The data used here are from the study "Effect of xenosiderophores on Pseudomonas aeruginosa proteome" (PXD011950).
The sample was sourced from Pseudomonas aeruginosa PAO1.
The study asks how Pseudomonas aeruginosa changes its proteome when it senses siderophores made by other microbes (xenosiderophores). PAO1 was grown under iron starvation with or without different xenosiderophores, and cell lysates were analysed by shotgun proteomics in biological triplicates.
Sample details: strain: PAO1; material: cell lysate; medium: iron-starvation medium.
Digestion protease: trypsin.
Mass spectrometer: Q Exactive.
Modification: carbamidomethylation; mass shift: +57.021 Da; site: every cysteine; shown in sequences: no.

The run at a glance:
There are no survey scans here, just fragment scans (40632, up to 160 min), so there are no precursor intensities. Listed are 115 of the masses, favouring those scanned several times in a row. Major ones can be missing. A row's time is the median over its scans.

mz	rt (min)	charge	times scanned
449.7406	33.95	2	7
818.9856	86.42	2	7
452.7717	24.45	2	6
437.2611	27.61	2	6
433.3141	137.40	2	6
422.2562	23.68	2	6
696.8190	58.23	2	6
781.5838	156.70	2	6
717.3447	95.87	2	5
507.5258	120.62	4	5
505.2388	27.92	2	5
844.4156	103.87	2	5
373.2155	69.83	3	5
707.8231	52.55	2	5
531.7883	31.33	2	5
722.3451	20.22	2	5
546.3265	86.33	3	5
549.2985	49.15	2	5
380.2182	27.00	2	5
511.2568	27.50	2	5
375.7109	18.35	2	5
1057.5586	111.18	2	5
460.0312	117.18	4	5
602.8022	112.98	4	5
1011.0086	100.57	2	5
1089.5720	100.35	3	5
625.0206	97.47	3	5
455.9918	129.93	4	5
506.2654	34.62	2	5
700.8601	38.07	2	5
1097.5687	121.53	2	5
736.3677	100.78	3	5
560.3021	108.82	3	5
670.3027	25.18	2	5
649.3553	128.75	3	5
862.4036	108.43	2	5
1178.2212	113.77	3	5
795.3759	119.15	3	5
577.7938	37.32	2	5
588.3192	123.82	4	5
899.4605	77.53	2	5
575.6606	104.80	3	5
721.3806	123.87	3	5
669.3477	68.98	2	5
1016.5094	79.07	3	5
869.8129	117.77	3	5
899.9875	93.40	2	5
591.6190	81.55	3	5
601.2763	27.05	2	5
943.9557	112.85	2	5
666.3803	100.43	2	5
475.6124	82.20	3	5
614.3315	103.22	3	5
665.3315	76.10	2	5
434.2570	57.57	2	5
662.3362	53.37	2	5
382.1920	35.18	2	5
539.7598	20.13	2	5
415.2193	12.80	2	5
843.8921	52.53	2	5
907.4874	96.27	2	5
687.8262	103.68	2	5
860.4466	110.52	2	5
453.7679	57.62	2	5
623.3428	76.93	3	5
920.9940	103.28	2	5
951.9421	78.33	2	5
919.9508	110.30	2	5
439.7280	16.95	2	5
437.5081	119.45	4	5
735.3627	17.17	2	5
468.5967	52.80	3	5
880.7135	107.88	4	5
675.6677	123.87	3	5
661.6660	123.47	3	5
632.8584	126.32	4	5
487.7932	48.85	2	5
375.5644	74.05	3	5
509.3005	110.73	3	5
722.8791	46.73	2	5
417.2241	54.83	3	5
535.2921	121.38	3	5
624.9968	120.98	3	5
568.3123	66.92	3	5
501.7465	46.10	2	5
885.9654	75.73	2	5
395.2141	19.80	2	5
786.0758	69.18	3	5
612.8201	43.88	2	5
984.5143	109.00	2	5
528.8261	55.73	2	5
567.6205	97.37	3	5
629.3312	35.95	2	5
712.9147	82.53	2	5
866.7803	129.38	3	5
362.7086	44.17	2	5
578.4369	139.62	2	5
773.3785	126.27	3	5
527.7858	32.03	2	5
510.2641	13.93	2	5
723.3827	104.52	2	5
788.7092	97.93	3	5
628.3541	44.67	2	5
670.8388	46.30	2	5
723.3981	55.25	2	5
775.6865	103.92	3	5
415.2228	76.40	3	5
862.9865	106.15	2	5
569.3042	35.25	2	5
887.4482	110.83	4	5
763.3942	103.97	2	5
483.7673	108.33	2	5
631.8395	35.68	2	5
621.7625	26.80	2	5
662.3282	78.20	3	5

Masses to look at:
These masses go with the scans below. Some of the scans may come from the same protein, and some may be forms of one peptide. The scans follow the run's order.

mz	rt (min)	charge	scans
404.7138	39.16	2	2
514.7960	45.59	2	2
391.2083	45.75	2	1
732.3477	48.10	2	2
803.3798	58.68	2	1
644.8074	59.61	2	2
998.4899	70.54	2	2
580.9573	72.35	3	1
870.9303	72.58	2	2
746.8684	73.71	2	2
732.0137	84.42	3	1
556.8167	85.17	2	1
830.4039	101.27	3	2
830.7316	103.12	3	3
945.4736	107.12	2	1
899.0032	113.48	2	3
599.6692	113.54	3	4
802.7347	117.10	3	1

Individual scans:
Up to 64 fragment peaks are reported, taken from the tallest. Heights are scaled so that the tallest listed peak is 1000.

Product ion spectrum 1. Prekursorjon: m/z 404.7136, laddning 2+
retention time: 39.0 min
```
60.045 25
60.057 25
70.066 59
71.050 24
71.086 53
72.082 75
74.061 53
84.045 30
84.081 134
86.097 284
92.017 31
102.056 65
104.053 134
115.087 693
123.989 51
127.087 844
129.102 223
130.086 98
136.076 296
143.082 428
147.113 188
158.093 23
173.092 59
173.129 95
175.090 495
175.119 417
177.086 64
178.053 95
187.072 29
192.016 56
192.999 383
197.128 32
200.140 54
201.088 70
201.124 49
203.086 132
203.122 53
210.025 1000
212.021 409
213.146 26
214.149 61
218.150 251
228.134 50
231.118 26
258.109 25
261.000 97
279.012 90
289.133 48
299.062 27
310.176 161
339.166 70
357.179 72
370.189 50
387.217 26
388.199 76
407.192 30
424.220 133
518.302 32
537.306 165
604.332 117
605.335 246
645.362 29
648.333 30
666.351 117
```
Ranking:
* AAELNYK (0.99)
Peak labels: 84.05 is immonium E-18; 84.08 is immonium K-17; 86.10 is immonium L/I; 102.06 is immonium E; 115.09 is a2; 129.10 is y1-18; 130.09 is y1-17; 136.08 is immonium Y; 143.08 is b2; 147.11 is y1; 310.18 is y2; 339.17 is int(ELN-18); 357.18 is int(ELN); 407.19 is y3-17; 424.22 is y3; 537.31 is y4; 648.33 is y5-18; 666.35 is y5

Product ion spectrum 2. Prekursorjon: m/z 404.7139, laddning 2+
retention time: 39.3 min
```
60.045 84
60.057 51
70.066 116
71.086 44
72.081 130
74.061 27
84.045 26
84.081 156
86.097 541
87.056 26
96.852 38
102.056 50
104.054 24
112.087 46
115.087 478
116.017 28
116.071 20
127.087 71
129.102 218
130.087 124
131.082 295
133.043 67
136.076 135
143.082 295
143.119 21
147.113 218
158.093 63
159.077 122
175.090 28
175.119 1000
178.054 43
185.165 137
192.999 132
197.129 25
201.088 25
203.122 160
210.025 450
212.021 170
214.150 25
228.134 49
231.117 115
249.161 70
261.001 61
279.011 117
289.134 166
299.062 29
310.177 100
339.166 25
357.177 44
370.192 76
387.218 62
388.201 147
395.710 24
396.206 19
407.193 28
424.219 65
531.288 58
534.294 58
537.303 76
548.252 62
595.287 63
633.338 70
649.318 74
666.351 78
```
The same precursor as scan 1 and at about the same time. Recurring here: scan 1's b2, y1, y2, y3, y4 and y5.
Ranking:
* AAELNYK (0.99)
Peak labels: 84.05 is immonium E-18; 84.08 is immonium K-17; 86.10 is immonium L/I; 87.06 is immonium N; 102.06 is immonium E; 115.09 is a2; 129.10 is y1-18; 130.09 is y1-17; 136.08 is immonium Y; 143.08 is b2; 147.11 is y1; 310.18 is y2; 339.17 is int(ELN-18); 357.18 is int(ELN); 395.71 is precursor-18^2; 407.19 is y3-17; 424.22 is y3; 537.30 is y4; 649.32 is y5-17; 666.35 is y5

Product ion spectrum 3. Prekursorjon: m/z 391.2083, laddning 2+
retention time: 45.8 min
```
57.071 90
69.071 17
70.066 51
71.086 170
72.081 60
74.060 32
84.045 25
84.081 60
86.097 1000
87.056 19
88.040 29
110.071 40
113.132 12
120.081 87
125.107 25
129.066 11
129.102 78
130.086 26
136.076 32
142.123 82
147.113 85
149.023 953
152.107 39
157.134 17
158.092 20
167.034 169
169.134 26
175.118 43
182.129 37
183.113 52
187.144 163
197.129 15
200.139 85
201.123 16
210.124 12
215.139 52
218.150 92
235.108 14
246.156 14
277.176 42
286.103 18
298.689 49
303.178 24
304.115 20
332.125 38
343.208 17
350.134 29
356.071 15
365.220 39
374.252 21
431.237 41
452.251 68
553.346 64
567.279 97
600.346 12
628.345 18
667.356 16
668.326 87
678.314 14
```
Ranking:
* LTDSFAK (0.99)
Peak labels: 74.06 is immonium T; 84.08 is immonium K-17; 86.10 is immonium L/I; 88.04 is immonium D; 120.08 is immonium F; 129.10 is y1-18; 130.09 is y1-17; 147.11 is y1; 187.14 is a2; 197.13 is b2-18; 200.14 is y2-18; 201.12 is y2-17; 215.14 is b2; 218.15 is y2; 286.10 is int(TDS-18); 304.12 is int(TDS); 332.13 is int(DSF-18); 350.13 is int(DSF); 365.22 is y3; 452.25 is y4; 567.28 is y5; 668.33 is y6

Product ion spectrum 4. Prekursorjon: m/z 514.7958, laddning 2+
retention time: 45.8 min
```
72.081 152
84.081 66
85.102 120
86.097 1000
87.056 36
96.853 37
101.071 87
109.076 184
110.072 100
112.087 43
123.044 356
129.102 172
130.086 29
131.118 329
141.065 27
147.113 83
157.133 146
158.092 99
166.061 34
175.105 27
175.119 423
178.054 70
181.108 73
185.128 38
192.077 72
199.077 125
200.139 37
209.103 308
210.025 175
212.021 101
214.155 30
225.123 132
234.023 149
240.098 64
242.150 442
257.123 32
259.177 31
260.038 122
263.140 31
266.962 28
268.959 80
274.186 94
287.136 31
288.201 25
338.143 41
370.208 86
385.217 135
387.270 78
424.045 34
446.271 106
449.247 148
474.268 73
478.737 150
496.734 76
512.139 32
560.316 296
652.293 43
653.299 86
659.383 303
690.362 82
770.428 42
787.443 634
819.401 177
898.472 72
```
Ranking:
* LQQVNGTIR (0.99)
Peak labels: 72.08 is immonium V; 86.10 is immonium L/I; 87.06 is immonium N; 101.07 is immonium Q; 112.09 is immonium R-17; 158.09 is y1-17; 175.12 is y1; 214.16 is a2; 225.12 is b2-17; 242.15 is b2; 257.12 is int(QQ); 288.20 is y2; 370.21 is b3; 385.22 is y7-18^2; 446.27 is y4; 449.25 is y8-18^2; 560.32 is y5; 659.38 is y6; 787.44 is y7; 898.47 is y8-17

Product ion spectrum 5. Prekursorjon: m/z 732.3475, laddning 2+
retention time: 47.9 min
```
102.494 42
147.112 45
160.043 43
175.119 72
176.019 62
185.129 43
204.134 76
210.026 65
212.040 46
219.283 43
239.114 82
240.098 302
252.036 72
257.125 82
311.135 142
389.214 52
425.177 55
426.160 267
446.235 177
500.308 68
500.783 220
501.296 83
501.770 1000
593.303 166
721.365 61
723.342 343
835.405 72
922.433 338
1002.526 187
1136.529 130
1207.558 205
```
Ranking:
* QQADVSNQFGGQGK (0.99)
Peak labels: 147.11 is y1; 204.13 is y2; 239.11 is b2-18; 240.10 is b2-17; 257.13 is b2; 311.14 is b3-17; 389.21 is y4; 425.18 is b4-18; 426.16 is b4-17; 446.24 is y5; 593.30 is y6; 721.37 is y7; 723.34 is precursor-18^2; 835.41 is y8; 922.43 is y9; 1136.53 is y11; 1207.56 is y12

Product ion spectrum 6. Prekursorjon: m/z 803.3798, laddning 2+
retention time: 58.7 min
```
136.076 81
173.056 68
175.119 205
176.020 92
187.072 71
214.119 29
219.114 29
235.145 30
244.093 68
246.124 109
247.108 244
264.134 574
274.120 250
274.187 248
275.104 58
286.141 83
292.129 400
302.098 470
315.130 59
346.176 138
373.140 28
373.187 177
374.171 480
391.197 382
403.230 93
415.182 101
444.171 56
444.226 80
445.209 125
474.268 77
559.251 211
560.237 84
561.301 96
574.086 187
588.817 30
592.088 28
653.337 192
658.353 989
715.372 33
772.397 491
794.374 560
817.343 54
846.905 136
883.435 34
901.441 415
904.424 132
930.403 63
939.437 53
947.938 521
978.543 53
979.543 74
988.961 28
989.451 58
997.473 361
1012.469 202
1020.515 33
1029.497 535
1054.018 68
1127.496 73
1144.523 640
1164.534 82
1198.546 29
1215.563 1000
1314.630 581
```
Ranking:
* QYVADQENPSAEVR (0.99)
Peak labels: 136.08 is immonium Y; 175.12 is y1; 187.07 is int(AD); 244.09 is int(DQ); 264.13 is a2; 274.12 is b2-18; 274.19 is y2; 275.10 is b2-17; 286.14 is int(VAD); 292.13 is b2; 315.13 is int(ADQ); 373.19 is b3-18; 374.17 is b3-17; 391.20 is b3; 403.23 is y3; 444.17 is int(ADQE); 444.23 is b4-18; 445.21 is b4-17; 474.27 is y4; 559.25 is b5-18; 560.24 is b5-17; 561.30 is y5; 658.35 is y6; 772.40 is y7; 794.37 is precursor-18^2; 817.34 is b7-17; 883.44 is y8-18; 901.44 is y8; 930.40 is b8-18; 1012.47 is y9-17; 1029.50 is y9; 1127.50 is y10-17; 1144.52 is y10; 1198.55 is y11-17; 1215.56 is y11; 1314.63 is y12

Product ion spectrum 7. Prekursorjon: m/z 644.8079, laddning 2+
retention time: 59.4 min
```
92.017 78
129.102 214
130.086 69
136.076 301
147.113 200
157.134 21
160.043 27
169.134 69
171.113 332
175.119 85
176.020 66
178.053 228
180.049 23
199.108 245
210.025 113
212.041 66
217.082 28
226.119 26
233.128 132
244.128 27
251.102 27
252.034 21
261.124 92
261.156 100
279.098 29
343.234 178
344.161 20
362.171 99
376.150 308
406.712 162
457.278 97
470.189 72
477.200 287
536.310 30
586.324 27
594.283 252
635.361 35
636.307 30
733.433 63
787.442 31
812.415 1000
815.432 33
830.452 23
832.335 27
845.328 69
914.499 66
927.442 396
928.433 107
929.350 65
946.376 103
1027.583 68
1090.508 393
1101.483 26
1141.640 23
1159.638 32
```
Ranking:
* TPYDPEENPVK (0.99)
Peak labels: 129.10 is y1-18; 130.09 is y1-17; 136.08 is immonium Y; 147.11 is y1; 171.11 is a2; 199.11 is b2; 233.13 is int(PY-28); 251.10 is int(YD-28); 261.12 is int(PY); 279.10 is int(YD); 343.23 is y3; 344.16 is b3-18; 362.17 is b3; 376.15 is int(PYD); 406.71 is y7^2; 457.28 is y4; 470.19 is int(PEEN); 477.20 is b4; 586.32 is y5; 594.28 is y10^2; 812.42 is y7; 832.34 is b7; 927.44 is y8; 929.35 is b8-17; 946.38 is b8; 1090.51 is y9

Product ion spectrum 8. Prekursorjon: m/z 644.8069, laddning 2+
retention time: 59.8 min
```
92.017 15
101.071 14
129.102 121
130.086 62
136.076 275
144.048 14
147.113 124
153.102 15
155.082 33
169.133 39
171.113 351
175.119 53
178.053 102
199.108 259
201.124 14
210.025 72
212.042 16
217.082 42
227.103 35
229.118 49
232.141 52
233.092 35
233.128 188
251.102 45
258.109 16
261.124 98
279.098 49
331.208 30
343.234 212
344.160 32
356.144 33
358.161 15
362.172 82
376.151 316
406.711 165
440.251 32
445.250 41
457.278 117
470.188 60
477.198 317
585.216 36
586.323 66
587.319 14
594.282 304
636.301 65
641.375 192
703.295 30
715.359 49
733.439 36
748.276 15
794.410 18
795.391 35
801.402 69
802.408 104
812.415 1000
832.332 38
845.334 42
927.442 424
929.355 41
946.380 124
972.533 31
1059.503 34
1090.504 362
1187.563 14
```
Same precursor as scan 7 and at about the same time. Recurring here: scan 7's y3, y4, y5, y7, y7^2, y8, y9 and y10^2.
Ranking:
* TPYDPEENPVK (0.99)
Peak labels: 129.10 is y1-18; 130.09 is y1-17; 136.08 is immonium Y; 147.11 is y1; 171.11 is a2; 199.11 is b2; 227.10 is int(PE); 233.13 is int(PY-28); 251.10 is int(YD-28); 261.12 is int(PY); 279.10 is int(YD); 343.23 is y3; 344.16 is b3-18; 356.14 is int(PEE); 362.17 is b3; 376.15 is int(PYD); 406.71 is y7^2; 440.25 is y4-17; 457.28 is y4; 470.19 is int(PEEN); 477.20 is b4; 586.32 is y5; 594.28 is y10^2; 703.30 is b6; 715.36 is y6; 794.41 is y7-18; 795.39 is y7-17; 812.42 is y7; 832.33 is b7; 927.44 is y8; 929.36 is b8-17; 946.38 is b8; 1090.50 is y9; 1187.56 is y10

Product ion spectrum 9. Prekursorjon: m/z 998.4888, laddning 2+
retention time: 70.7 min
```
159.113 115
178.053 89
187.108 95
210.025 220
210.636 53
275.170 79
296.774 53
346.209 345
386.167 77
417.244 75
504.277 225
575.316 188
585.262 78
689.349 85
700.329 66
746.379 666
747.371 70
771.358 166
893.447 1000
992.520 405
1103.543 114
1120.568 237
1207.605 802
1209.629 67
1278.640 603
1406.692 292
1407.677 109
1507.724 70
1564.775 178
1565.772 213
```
Ranking: no peptide assigned

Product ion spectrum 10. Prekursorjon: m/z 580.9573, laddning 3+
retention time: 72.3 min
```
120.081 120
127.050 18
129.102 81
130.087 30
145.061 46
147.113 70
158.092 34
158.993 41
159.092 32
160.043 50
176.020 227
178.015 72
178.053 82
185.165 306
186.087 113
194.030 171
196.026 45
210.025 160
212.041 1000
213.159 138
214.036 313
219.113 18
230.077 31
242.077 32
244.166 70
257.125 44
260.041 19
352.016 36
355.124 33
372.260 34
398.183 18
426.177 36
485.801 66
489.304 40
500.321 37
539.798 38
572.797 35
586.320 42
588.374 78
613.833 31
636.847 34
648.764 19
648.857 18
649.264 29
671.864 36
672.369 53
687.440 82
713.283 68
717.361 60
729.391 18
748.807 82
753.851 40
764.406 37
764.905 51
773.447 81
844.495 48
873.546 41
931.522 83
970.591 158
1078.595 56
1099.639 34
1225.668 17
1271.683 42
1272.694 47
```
Ranking:
* GSDNAAFFSASSVQKPK (0.99)
Peak labels: 120.08 is immonium F; 127.05 is b2-18; 129.10 is y1-18; 130.09 is y1-17; 145.06 is b2; 147.11 is y1; 242.08 is b3-18; 244.17 is y2; 372.26 is y3; 500.32 is y4; 539.80 is y10^2; 648.86 is y12^2; 773.45 is y7; 844.50 is y8; 931.52 is y9; 1078.60 is y10; 1225.67 is y11

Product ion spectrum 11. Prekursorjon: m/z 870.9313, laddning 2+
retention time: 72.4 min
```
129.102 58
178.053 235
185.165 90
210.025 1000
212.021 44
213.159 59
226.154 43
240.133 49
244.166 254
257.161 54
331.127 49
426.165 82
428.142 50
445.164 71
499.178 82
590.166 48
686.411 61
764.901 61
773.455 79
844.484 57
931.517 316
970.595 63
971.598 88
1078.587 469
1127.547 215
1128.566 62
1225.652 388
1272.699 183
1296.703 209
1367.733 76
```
The same neutral mass as scan 10, at another charge and at about the same time. Shared peaks include that scan's y2, y7, y8, y9, y10 and y11.
Ranking:
* GSDNAAFFSASSVQKPK (0.99)
Peak labels: 129.10 is y1-18; 226.15 is y2-18; 244.17 is y2; 257.16 is int(QK); 428.14 is b5-17; 445.16 is b5; 499.18 is b6-17; 686.41 is y6; 773.46 is y7; 844.48 is y8; 931.52 is y9; 1078.59 is y10; 1225.65 is y11; 1296.70 is y12; 1367.73 is y13

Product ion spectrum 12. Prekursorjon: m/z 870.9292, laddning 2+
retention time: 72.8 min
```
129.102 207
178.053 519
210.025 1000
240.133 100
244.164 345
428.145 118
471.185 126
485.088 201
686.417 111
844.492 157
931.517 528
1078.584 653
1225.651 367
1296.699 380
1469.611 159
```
Same precursor as scan 11 and at about the same time. Shared peaks include that scan's y2, y6, y8, y9, y10, y11 and y12.
Ranking:
* GSDNAAFFSASSVQKPK (0.90)
Peak labels: 129.10 is y1-18; 244.16 is y2; 686.42 is y6; 844.49 is y8; 931.52 is y9; 1078.58 is y10; 1225.65 is y11; 1296.70 is y12

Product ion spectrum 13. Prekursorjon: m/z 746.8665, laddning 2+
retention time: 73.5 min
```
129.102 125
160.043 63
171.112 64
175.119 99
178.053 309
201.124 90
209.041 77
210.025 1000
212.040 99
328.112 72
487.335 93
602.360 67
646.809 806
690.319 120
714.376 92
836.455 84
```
Ranking:
* LSPDDEAYDIAKR (0.99)
Peak labels: 175.12 is y1; 201.12 is b2; 328.11 is int(PDD); 487.34 is y4; 602.36 is y5; 646.81 is y11^2; 690.32 is y12^2; 836.46 is y7

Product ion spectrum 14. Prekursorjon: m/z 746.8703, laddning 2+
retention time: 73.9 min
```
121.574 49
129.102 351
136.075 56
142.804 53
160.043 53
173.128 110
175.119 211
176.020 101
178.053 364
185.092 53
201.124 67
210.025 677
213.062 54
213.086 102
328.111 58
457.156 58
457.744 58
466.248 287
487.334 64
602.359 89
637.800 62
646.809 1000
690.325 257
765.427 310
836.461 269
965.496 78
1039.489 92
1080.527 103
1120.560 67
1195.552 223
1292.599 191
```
Same precursor as scan 13 and at about the same time. The peaks in common include that scan's b2, y1, y4, y5, y7, y11^2 and y12^2.
Ranking:
* LSPDDEAYDIAKR (0.99)
Peak labels: 136.08 is immonium Y; 173.13 is a2; 175.12 is y1; 185.09 is int(SP); 201.12 is b2; 213.09 is int(PD); 328.11 is int(PDD); 457.16 is int(PDDE); 487.33 is y4; 602.36 is y5; 637.80 is y11-18^2; 646.81 is y11^2; 690.33 is y12^2; 765.43 is y6; 836.46 is y7; 965.50 is y8; 1080.53 is y9; 1195.55 is y10; 1292.60 is y11

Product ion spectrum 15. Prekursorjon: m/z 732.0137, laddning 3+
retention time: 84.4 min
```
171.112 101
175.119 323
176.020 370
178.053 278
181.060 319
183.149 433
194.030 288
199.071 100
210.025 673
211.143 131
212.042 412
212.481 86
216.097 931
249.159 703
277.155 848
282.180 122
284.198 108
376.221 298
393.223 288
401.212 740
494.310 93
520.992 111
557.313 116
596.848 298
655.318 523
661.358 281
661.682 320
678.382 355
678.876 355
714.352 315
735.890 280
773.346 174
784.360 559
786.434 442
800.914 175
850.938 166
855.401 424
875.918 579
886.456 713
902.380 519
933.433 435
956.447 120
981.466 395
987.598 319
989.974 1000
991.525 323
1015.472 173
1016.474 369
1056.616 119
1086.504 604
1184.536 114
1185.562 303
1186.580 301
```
Ranking:
* SQLDNRPAQGGNTAEFDAFR (0.99)
Peak labels: 175.12 is y1; 199.07 is b2-17; 216.10 is b2; 393.22 is y3; 655.32 is y5; 714.35 is b6; 784.36 is y6; 855.40 is y7; 875.92 is y16^2; 933.43 is y17^2; 956.45 is y8; 981.47 is y18-17^2; 989.97 is y18^2; 1184.54 is y11
Probably mixed in: YLVAIEQEDPER (2+), giving 277.16 is b2; 376.22 is b3; 401.21 is y3; 773.35 is y6; 902.38 is y7; 1015.47 is y8; 1086.50 is y9

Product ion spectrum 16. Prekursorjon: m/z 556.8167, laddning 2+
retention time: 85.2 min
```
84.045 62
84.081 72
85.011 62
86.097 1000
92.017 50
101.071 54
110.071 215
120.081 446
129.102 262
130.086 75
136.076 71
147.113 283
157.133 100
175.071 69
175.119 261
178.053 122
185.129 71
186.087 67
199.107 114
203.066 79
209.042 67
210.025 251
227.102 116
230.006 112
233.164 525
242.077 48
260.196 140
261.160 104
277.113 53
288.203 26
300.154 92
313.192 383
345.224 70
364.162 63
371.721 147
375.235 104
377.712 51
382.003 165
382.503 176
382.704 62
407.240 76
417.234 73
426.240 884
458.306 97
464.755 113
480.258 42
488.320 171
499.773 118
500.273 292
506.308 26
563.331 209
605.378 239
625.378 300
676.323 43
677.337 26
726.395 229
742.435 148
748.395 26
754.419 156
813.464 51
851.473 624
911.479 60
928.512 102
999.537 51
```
Ranking:
* IADAHFIGIR (0.99)
Peak labels: 86.10 is immonium L/I; 110.07 is immonium H; 120.08 is immonium F; 157.13 is a2; 175.12 is y1; 185.13 is b2; 288.20 is y2; 300.15 is b3; 345.22 is y3; 371.72 is y6^2; 407.24 is y7^2; 458.31 is y4; 464.76 is y8^2; 500.27 is y9^2; 605.38 is y5; 742.44 is y6; 813.46 is y7; 911.48 is y8-17; 928.51 is y8; 999.54 is y9
Probably mixed in: LFPEHLTVR (2+), giving 261.16 is b2; 375.24 is y3; 488.32 is y4; 625.38 is y5; 754.42 is y6; 851.47 is y7

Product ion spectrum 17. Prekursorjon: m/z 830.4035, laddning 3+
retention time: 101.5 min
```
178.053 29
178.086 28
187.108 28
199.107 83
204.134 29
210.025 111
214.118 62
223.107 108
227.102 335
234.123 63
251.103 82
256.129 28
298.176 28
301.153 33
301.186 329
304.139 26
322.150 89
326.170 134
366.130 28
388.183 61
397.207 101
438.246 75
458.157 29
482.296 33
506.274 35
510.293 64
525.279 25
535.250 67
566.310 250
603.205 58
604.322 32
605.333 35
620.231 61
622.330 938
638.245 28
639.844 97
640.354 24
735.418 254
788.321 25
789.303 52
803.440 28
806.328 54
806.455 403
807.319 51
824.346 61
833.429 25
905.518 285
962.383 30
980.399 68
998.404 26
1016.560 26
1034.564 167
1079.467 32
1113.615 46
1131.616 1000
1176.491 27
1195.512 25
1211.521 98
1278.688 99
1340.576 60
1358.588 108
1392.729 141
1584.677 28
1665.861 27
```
Ranking:
* YSDNGTSVSSVNFPEVALPSHPGK (0.99)
Peak labels: 187.11 is y2-17; 199.11 is int(PE-28); 204.13 is y2; 214.12 is int(VN); 223.11 is a2; 227.10 is int(PE); 251.10 is b2; 298.18 is int(LPS); 301.15 is int(SVN); 301.19 is y3; 304.14 is int(PSH-18); 322.15 is int(PSH); 326.17 is int(PEV); 366.13 is b3; 388.18 is int(SSVN); 397.21 is int(PEVA); 438.25 is y4; 510.29 is int(PEVAL); 525.28 is y5; 566.31 is y11^2; 604.32 is y6-18; 620.23 is b6-18; 622.33 is y6; 638.25 is b6; 639.84 is y12^2; 735.42 is y7; 806.33 is b8-18; 806.46 is y8; 807.32 is b8-17; 824.35 is b8; 833.43 is y16^2; 905.52 is y9; 980.40 is b10-18; 998.40 is b10; 1016.56 is y10-18; 1034.56 is y10; 1079.47 is b11-18; 1113.62 is y11-18; 1131.62 is y11; 1211.52 is b12; 1278.69 is y12; 1340.58 is b13-18; 1358.59 is b13; 1392.73 is y13; 1584.68 is b15; 1665.86 is y16

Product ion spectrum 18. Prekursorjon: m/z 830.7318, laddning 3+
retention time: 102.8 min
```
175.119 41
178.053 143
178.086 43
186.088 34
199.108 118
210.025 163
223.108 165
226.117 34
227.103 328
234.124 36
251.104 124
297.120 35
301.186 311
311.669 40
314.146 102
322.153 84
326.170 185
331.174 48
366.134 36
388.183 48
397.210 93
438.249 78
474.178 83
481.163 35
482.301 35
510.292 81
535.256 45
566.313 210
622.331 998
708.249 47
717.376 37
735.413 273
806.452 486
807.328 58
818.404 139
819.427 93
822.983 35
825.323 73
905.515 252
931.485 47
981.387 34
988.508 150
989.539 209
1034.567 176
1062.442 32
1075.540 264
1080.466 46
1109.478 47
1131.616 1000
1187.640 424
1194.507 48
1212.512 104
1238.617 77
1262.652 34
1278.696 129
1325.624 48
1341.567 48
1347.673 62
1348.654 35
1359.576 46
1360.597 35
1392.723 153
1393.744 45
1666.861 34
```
Compared with scan 17, this peptide measures about 0.98 Da heavier. The peaks in common include that scan's y7, y8, y9, y10, y11, y11^2, y12 and y13. Shifted by that mass: that scan's b8 to 825.32, b12 to 1212.51, b13 to 1359.58.
Ranking:
* YSDN(deam)GTSVSSVNFPEVALPSHPGK (0.98)
Peak labels: 199.11 is int(PE-28); 223.11 is a2; 227.10 is int(PE); 251.10 is b2; 301.19 is y3; 311.67 is y6^2; 322.15 is int(PSH); 326.17 is int(PEV); 366.13 is b3; 388.18 is int(SSVN); 397.21 is int(PEVA); 438.25 is y4; 481.16 is b4; 510.29 is int(PEVAL); 566.31 is y11^2; 622.33 is y6; 708.25 is b7-18; 735.41 is y7; 806.45 is y8; 807.33 is b8-18; 825.32 is b8; 905.52 is y9; 981.39 is b10-18; 1034.57 is y10; 1080.47 is b11-18; 1131.62 is y11; 1194.51 is b12-18; 1212.51 is b12; 1278.70 is y12; 1341.57 is b13-18; 1359.58 is b13; 1392.72 is y13

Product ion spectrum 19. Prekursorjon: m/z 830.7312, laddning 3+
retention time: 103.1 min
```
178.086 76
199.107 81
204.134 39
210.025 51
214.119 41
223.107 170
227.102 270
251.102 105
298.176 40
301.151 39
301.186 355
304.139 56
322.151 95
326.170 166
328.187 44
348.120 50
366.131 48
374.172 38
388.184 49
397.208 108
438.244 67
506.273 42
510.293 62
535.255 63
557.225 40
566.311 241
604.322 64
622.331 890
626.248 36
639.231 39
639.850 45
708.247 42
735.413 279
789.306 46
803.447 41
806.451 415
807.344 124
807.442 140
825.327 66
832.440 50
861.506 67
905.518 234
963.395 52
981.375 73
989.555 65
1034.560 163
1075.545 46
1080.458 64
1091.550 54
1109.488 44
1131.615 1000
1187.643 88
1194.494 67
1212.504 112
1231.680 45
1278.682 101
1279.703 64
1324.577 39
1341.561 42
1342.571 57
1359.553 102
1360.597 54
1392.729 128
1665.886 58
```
The same precursor as scan 18 and at about the same time. Recurring here: scan 18's y7, y8, y9, y10, y11, y11^2, y12 and y13.
Ranking:
* YSDN(deam)GTSVSSVNFPEVALPSHPGK (0.95)
Peak labels: 199.11 is int(PE-28); 204.13 is y2; 214.12 is int(VN); 223.11 is a2; 227.10 is int(PE); 251.10 is b2; 298.18 is int(LPS); 301.15 is int(SVN); 301.19 is y3; 304.14 is int(PSH-18); 322.15 is int(PSH); 326.17 is int(PEV); 348.12 is b3-18; 366.13 is b3; 374.17 is int(FPE); 388.18 is int(SSVN); 397.21 is int(PEVA); 438.24 is y4; 510.29 is int(PEVAL); 566.31 is y11^2; 604.32 is y6-18; 622.33 is y6; 639.23 is b6; 639.85 is y12^2; 708.25 is b7-18; 735.41 is y7; 806.45 is y8; 825.33 is b8; 905.52 is y9; 981.38 is b10-18; 1034.56 is y10; 1080.46 is b11-18; 1131.62 is y11; 1194.49 is b12-18; 1212.50 is b12; 1278.68 is y12; 1341.56 is b13-18; 1342.57 is b13-18 13C; 1392.73 is y13

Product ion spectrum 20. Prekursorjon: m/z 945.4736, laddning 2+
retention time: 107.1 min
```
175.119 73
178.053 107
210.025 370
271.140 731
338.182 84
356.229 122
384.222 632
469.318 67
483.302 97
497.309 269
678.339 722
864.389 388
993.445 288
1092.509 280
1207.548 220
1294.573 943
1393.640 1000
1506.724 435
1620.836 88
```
Ranking:
* AAQIIVSDVEGEPGWYR (0.99)
Peak labels: 175.12 is y1; 271.14 is b3; 338.18 is y2; 356.23 is a4; 384.22 is b4; 497.31 is b5; 678.34 is y5; 993.45 is y8; 1092.51 is y9; 1207.55 is y10; 1294.57 is y11; 1393.64 is y12; 1506.72 is y13

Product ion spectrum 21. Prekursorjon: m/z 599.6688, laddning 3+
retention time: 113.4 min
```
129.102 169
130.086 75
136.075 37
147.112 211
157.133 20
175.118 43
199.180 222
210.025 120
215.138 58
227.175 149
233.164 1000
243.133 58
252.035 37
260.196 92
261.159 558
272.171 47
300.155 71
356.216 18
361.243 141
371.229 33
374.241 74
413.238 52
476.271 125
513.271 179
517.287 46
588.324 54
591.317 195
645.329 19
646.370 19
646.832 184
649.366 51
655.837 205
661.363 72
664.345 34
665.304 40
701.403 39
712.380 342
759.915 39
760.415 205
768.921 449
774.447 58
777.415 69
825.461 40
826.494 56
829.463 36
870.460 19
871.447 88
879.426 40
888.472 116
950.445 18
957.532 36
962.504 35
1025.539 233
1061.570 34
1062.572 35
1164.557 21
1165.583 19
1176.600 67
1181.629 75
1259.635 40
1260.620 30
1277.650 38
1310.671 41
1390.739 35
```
Ranking:
* FLLLEGVHQNAVDTLK (0.99)
Peak labels: 129.10 is y1-18; 130.09 is y1-17; 147.11 is y1; 199.18 is int(LL-28); 215.14 is int(TL); 227.18 is int(LL); 233.16 is a2; 243.13 is int(LE); 260.20 is y2; 261.16 is b2; 300.16 is int(LEG); 356.22 is int(LLE); 361.24 is y3; 374.24 is b3; 413.24 is int(LLEG); 476.27 is y4; 513.27 is y9^2; 591.32 is y11^2; 646.37 is y6; 646.83 is y12-18^2; 655.84 is y12^2; 661.36 is b12^2; 712.38 is y13^2; 759.92 is y14-18^2; 760.42 is y7; 768.92 is y14^2; 825.46 is y15^2; 870.46 is y8-18; 871.45 is y8-17; 888.47 is y8; 1025.54 is y9; 1181.63 is y11; 1310.67 is y12

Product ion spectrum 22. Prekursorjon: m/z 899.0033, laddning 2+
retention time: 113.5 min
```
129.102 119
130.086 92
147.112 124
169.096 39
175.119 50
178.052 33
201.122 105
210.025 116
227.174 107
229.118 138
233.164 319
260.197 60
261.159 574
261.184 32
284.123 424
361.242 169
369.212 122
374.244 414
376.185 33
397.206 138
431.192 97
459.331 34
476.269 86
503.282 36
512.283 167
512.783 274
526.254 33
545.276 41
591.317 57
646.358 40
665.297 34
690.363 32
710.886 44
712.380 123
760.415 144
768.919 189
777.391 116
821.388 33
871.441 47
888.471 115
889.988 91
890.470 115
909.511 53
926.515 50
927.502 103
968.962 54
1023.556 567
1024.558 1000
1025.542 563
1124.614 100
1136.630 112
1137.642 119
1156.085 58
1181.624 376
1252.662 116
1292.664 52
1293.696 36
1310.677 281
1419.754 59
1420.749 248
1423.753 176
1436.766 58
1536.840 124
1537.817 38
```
Same neutral mass as scan 21, at another charge and at about the same time. The peaks in common include that scan's y7, y8, y9, y11, y11^2, y12, y13^2 and y14^2.
Ranking:
* FLLLEGVHQNAVDTLK (0.99)
Peak labels: 129.10 is y1-18; 130.09 is y1-17; 147.11 is y1; 227.17 is int(LL); 233.16 is a2; 260.20 is y2; 261.16 is b2; 361.24 is y3; 374.24 is b3; 476.27 is y4; 591.32 is y11^2; 712.38 is y13^2; 760.42 is y7; 768.92 is y14^2; 871.44 is y8-17; 888.47 is y8; 889.99 is precursor-18^2; 890.47 is precursor-17^2; 909.51 is b8; 1025.54 is y9; 1124.61 is y10; 1181.62 is y11; 1292.66 is y12-18; 1310.68 is y12; 1419.75 is b13-17; 1423.75 is y13; 1436.77 is b13; 1536.84 is y14; 1537.82 is b14

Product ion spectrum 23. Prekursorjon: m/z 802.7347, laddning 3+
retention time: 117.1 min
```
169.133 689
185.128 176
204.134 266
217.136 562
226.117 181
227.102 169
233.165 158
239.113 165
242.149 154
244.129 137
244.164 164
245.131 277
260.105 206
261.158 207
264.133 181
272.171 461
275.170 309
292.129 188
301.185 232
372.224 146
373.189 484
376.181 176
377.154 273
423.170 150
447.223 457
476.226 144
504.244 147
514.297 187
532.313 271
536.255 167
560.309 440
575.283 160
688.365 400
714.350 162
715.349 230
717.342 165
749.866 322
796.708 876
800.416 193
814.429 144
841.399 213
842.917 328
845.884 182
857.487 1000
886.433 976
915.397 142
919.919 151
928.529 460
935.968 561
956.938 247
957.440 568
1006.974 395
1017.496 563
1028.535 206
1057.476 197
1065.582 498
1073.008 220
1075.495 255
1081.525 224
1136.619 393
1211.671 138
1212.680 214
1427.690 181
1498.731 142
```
Ranking:
* LMQYVSSVACMAHAPFVAAAGPK (0.99)
Peak labels: 217.14 is a2; 226.12 is int(AGP); 242.15 is int(VAA); 244.16 is y2; 245.13 is b2; 260.11 is int(MQ); 264.13 is int(QY-28); 292.13 is int(QY); 301.19 is y3; 372.22 is y4; 373.19 is b3; 423.17 is int(MQY); 514.30 is y6; 536.26 is b4; 714.35 is y14^2; 749.87 is y15^2; 842.92 is y17^2; 857.49 is y9; 886.43 is y18^2; 928.53 is y10; 935.97 is y19^2; 1017.50 is y20^2; 1065.58 is y11; 1073.01 is b21-18^2; 1081.53 is y21^2; 1136.62 is y12; 1427.69 is y14; 1498.73 is y15

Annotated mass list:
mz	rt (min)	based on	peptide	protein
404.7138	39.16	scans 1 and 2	AAELNYK	Type VI secretion system contractile sheath large subunit (Q9I367)
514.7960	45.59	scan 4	LQQVNGTIR	serA
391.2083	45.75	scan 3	LTDSFAK	Type VI secretion system contractile sheath large subunit (Q9I367)
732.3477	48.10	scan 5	QQADVSNQFGGQGK	ATPase (A0A072ZEA1)
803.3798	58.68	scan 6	QYVADQENPSAEVR	Type VI secretion system contractile sheath large subunit (Q9I367)
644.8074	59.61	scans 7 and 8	TPYDPEENPVK	Type VI secretion system contractile sheath large subunit (Q9I367)
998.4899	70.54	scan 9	not assigned	-
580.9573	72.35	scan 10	GSDNAAFFSASSVQKPK	Type VI secretion system contractile sheath large subunit (Q9I367)
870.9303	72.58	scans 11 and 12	GSDNAAFFSASSVQKPK	Type VI secretion system contractile sheath large subunit (Q9I367)
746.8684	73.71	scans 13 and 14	LSPDDEAYDIAKR	Type VI secretion system contractile sheath large subunit (Q9I367)
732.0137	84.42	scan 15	SQLDNRPAQGGNTAEFDAFR	ATPase (A0A072ZEA1)
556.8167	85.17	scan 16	IADAHFIGIR	serA
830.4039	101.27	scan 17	YSDNGTSVSSVNFPEVALPSHPGK	serA
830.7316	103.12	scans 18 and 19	YSDN(deam)GTSVSSVNFPEVALPSHPGK	serA
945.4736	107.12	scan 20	AAQIIVSDVEGEPGWYR	Type VI secretion system contractile sheath large subunit (Q9I367)
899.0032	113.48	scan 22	FLLLEGVHQNAVDTLK	serA
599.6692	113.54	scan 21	FLLLEGVHQNAVDTLK	serA
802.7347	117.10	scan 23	LMQYVSSVACMAHAPFVAAAGPK	Type VI secretion system contractile sheath large subunit (Q9I367)

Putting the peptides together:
- Scans 1, 2, 3, 6, 7, 8, 10, 11, 12, 13, 14, 20 and 23: 8 peptides of Type VI secretion system contractile sheath large subunit (PA1658, Q9I367). These scans cover residues 28-40, 173-195, 246-256, 284-290, 351-367, 377-383, 428-441 and 448-464 of its 491 residues.
- Scans 4, 16, 17, 18, 19, 21 and 22: 4 peptides of D-3-phosphoglycerate dehydrogenase (serA, Q9I6H5). These scans cover residues 13-28, 51-60, 315-338 and 396-404 of its 409 residues.
- Scans 5 and 15: 2 peptides of ATPase (ALP65_01949, A0A072ZEA1). These scans cover residues 139-152 and 235-254 of its 278 residues.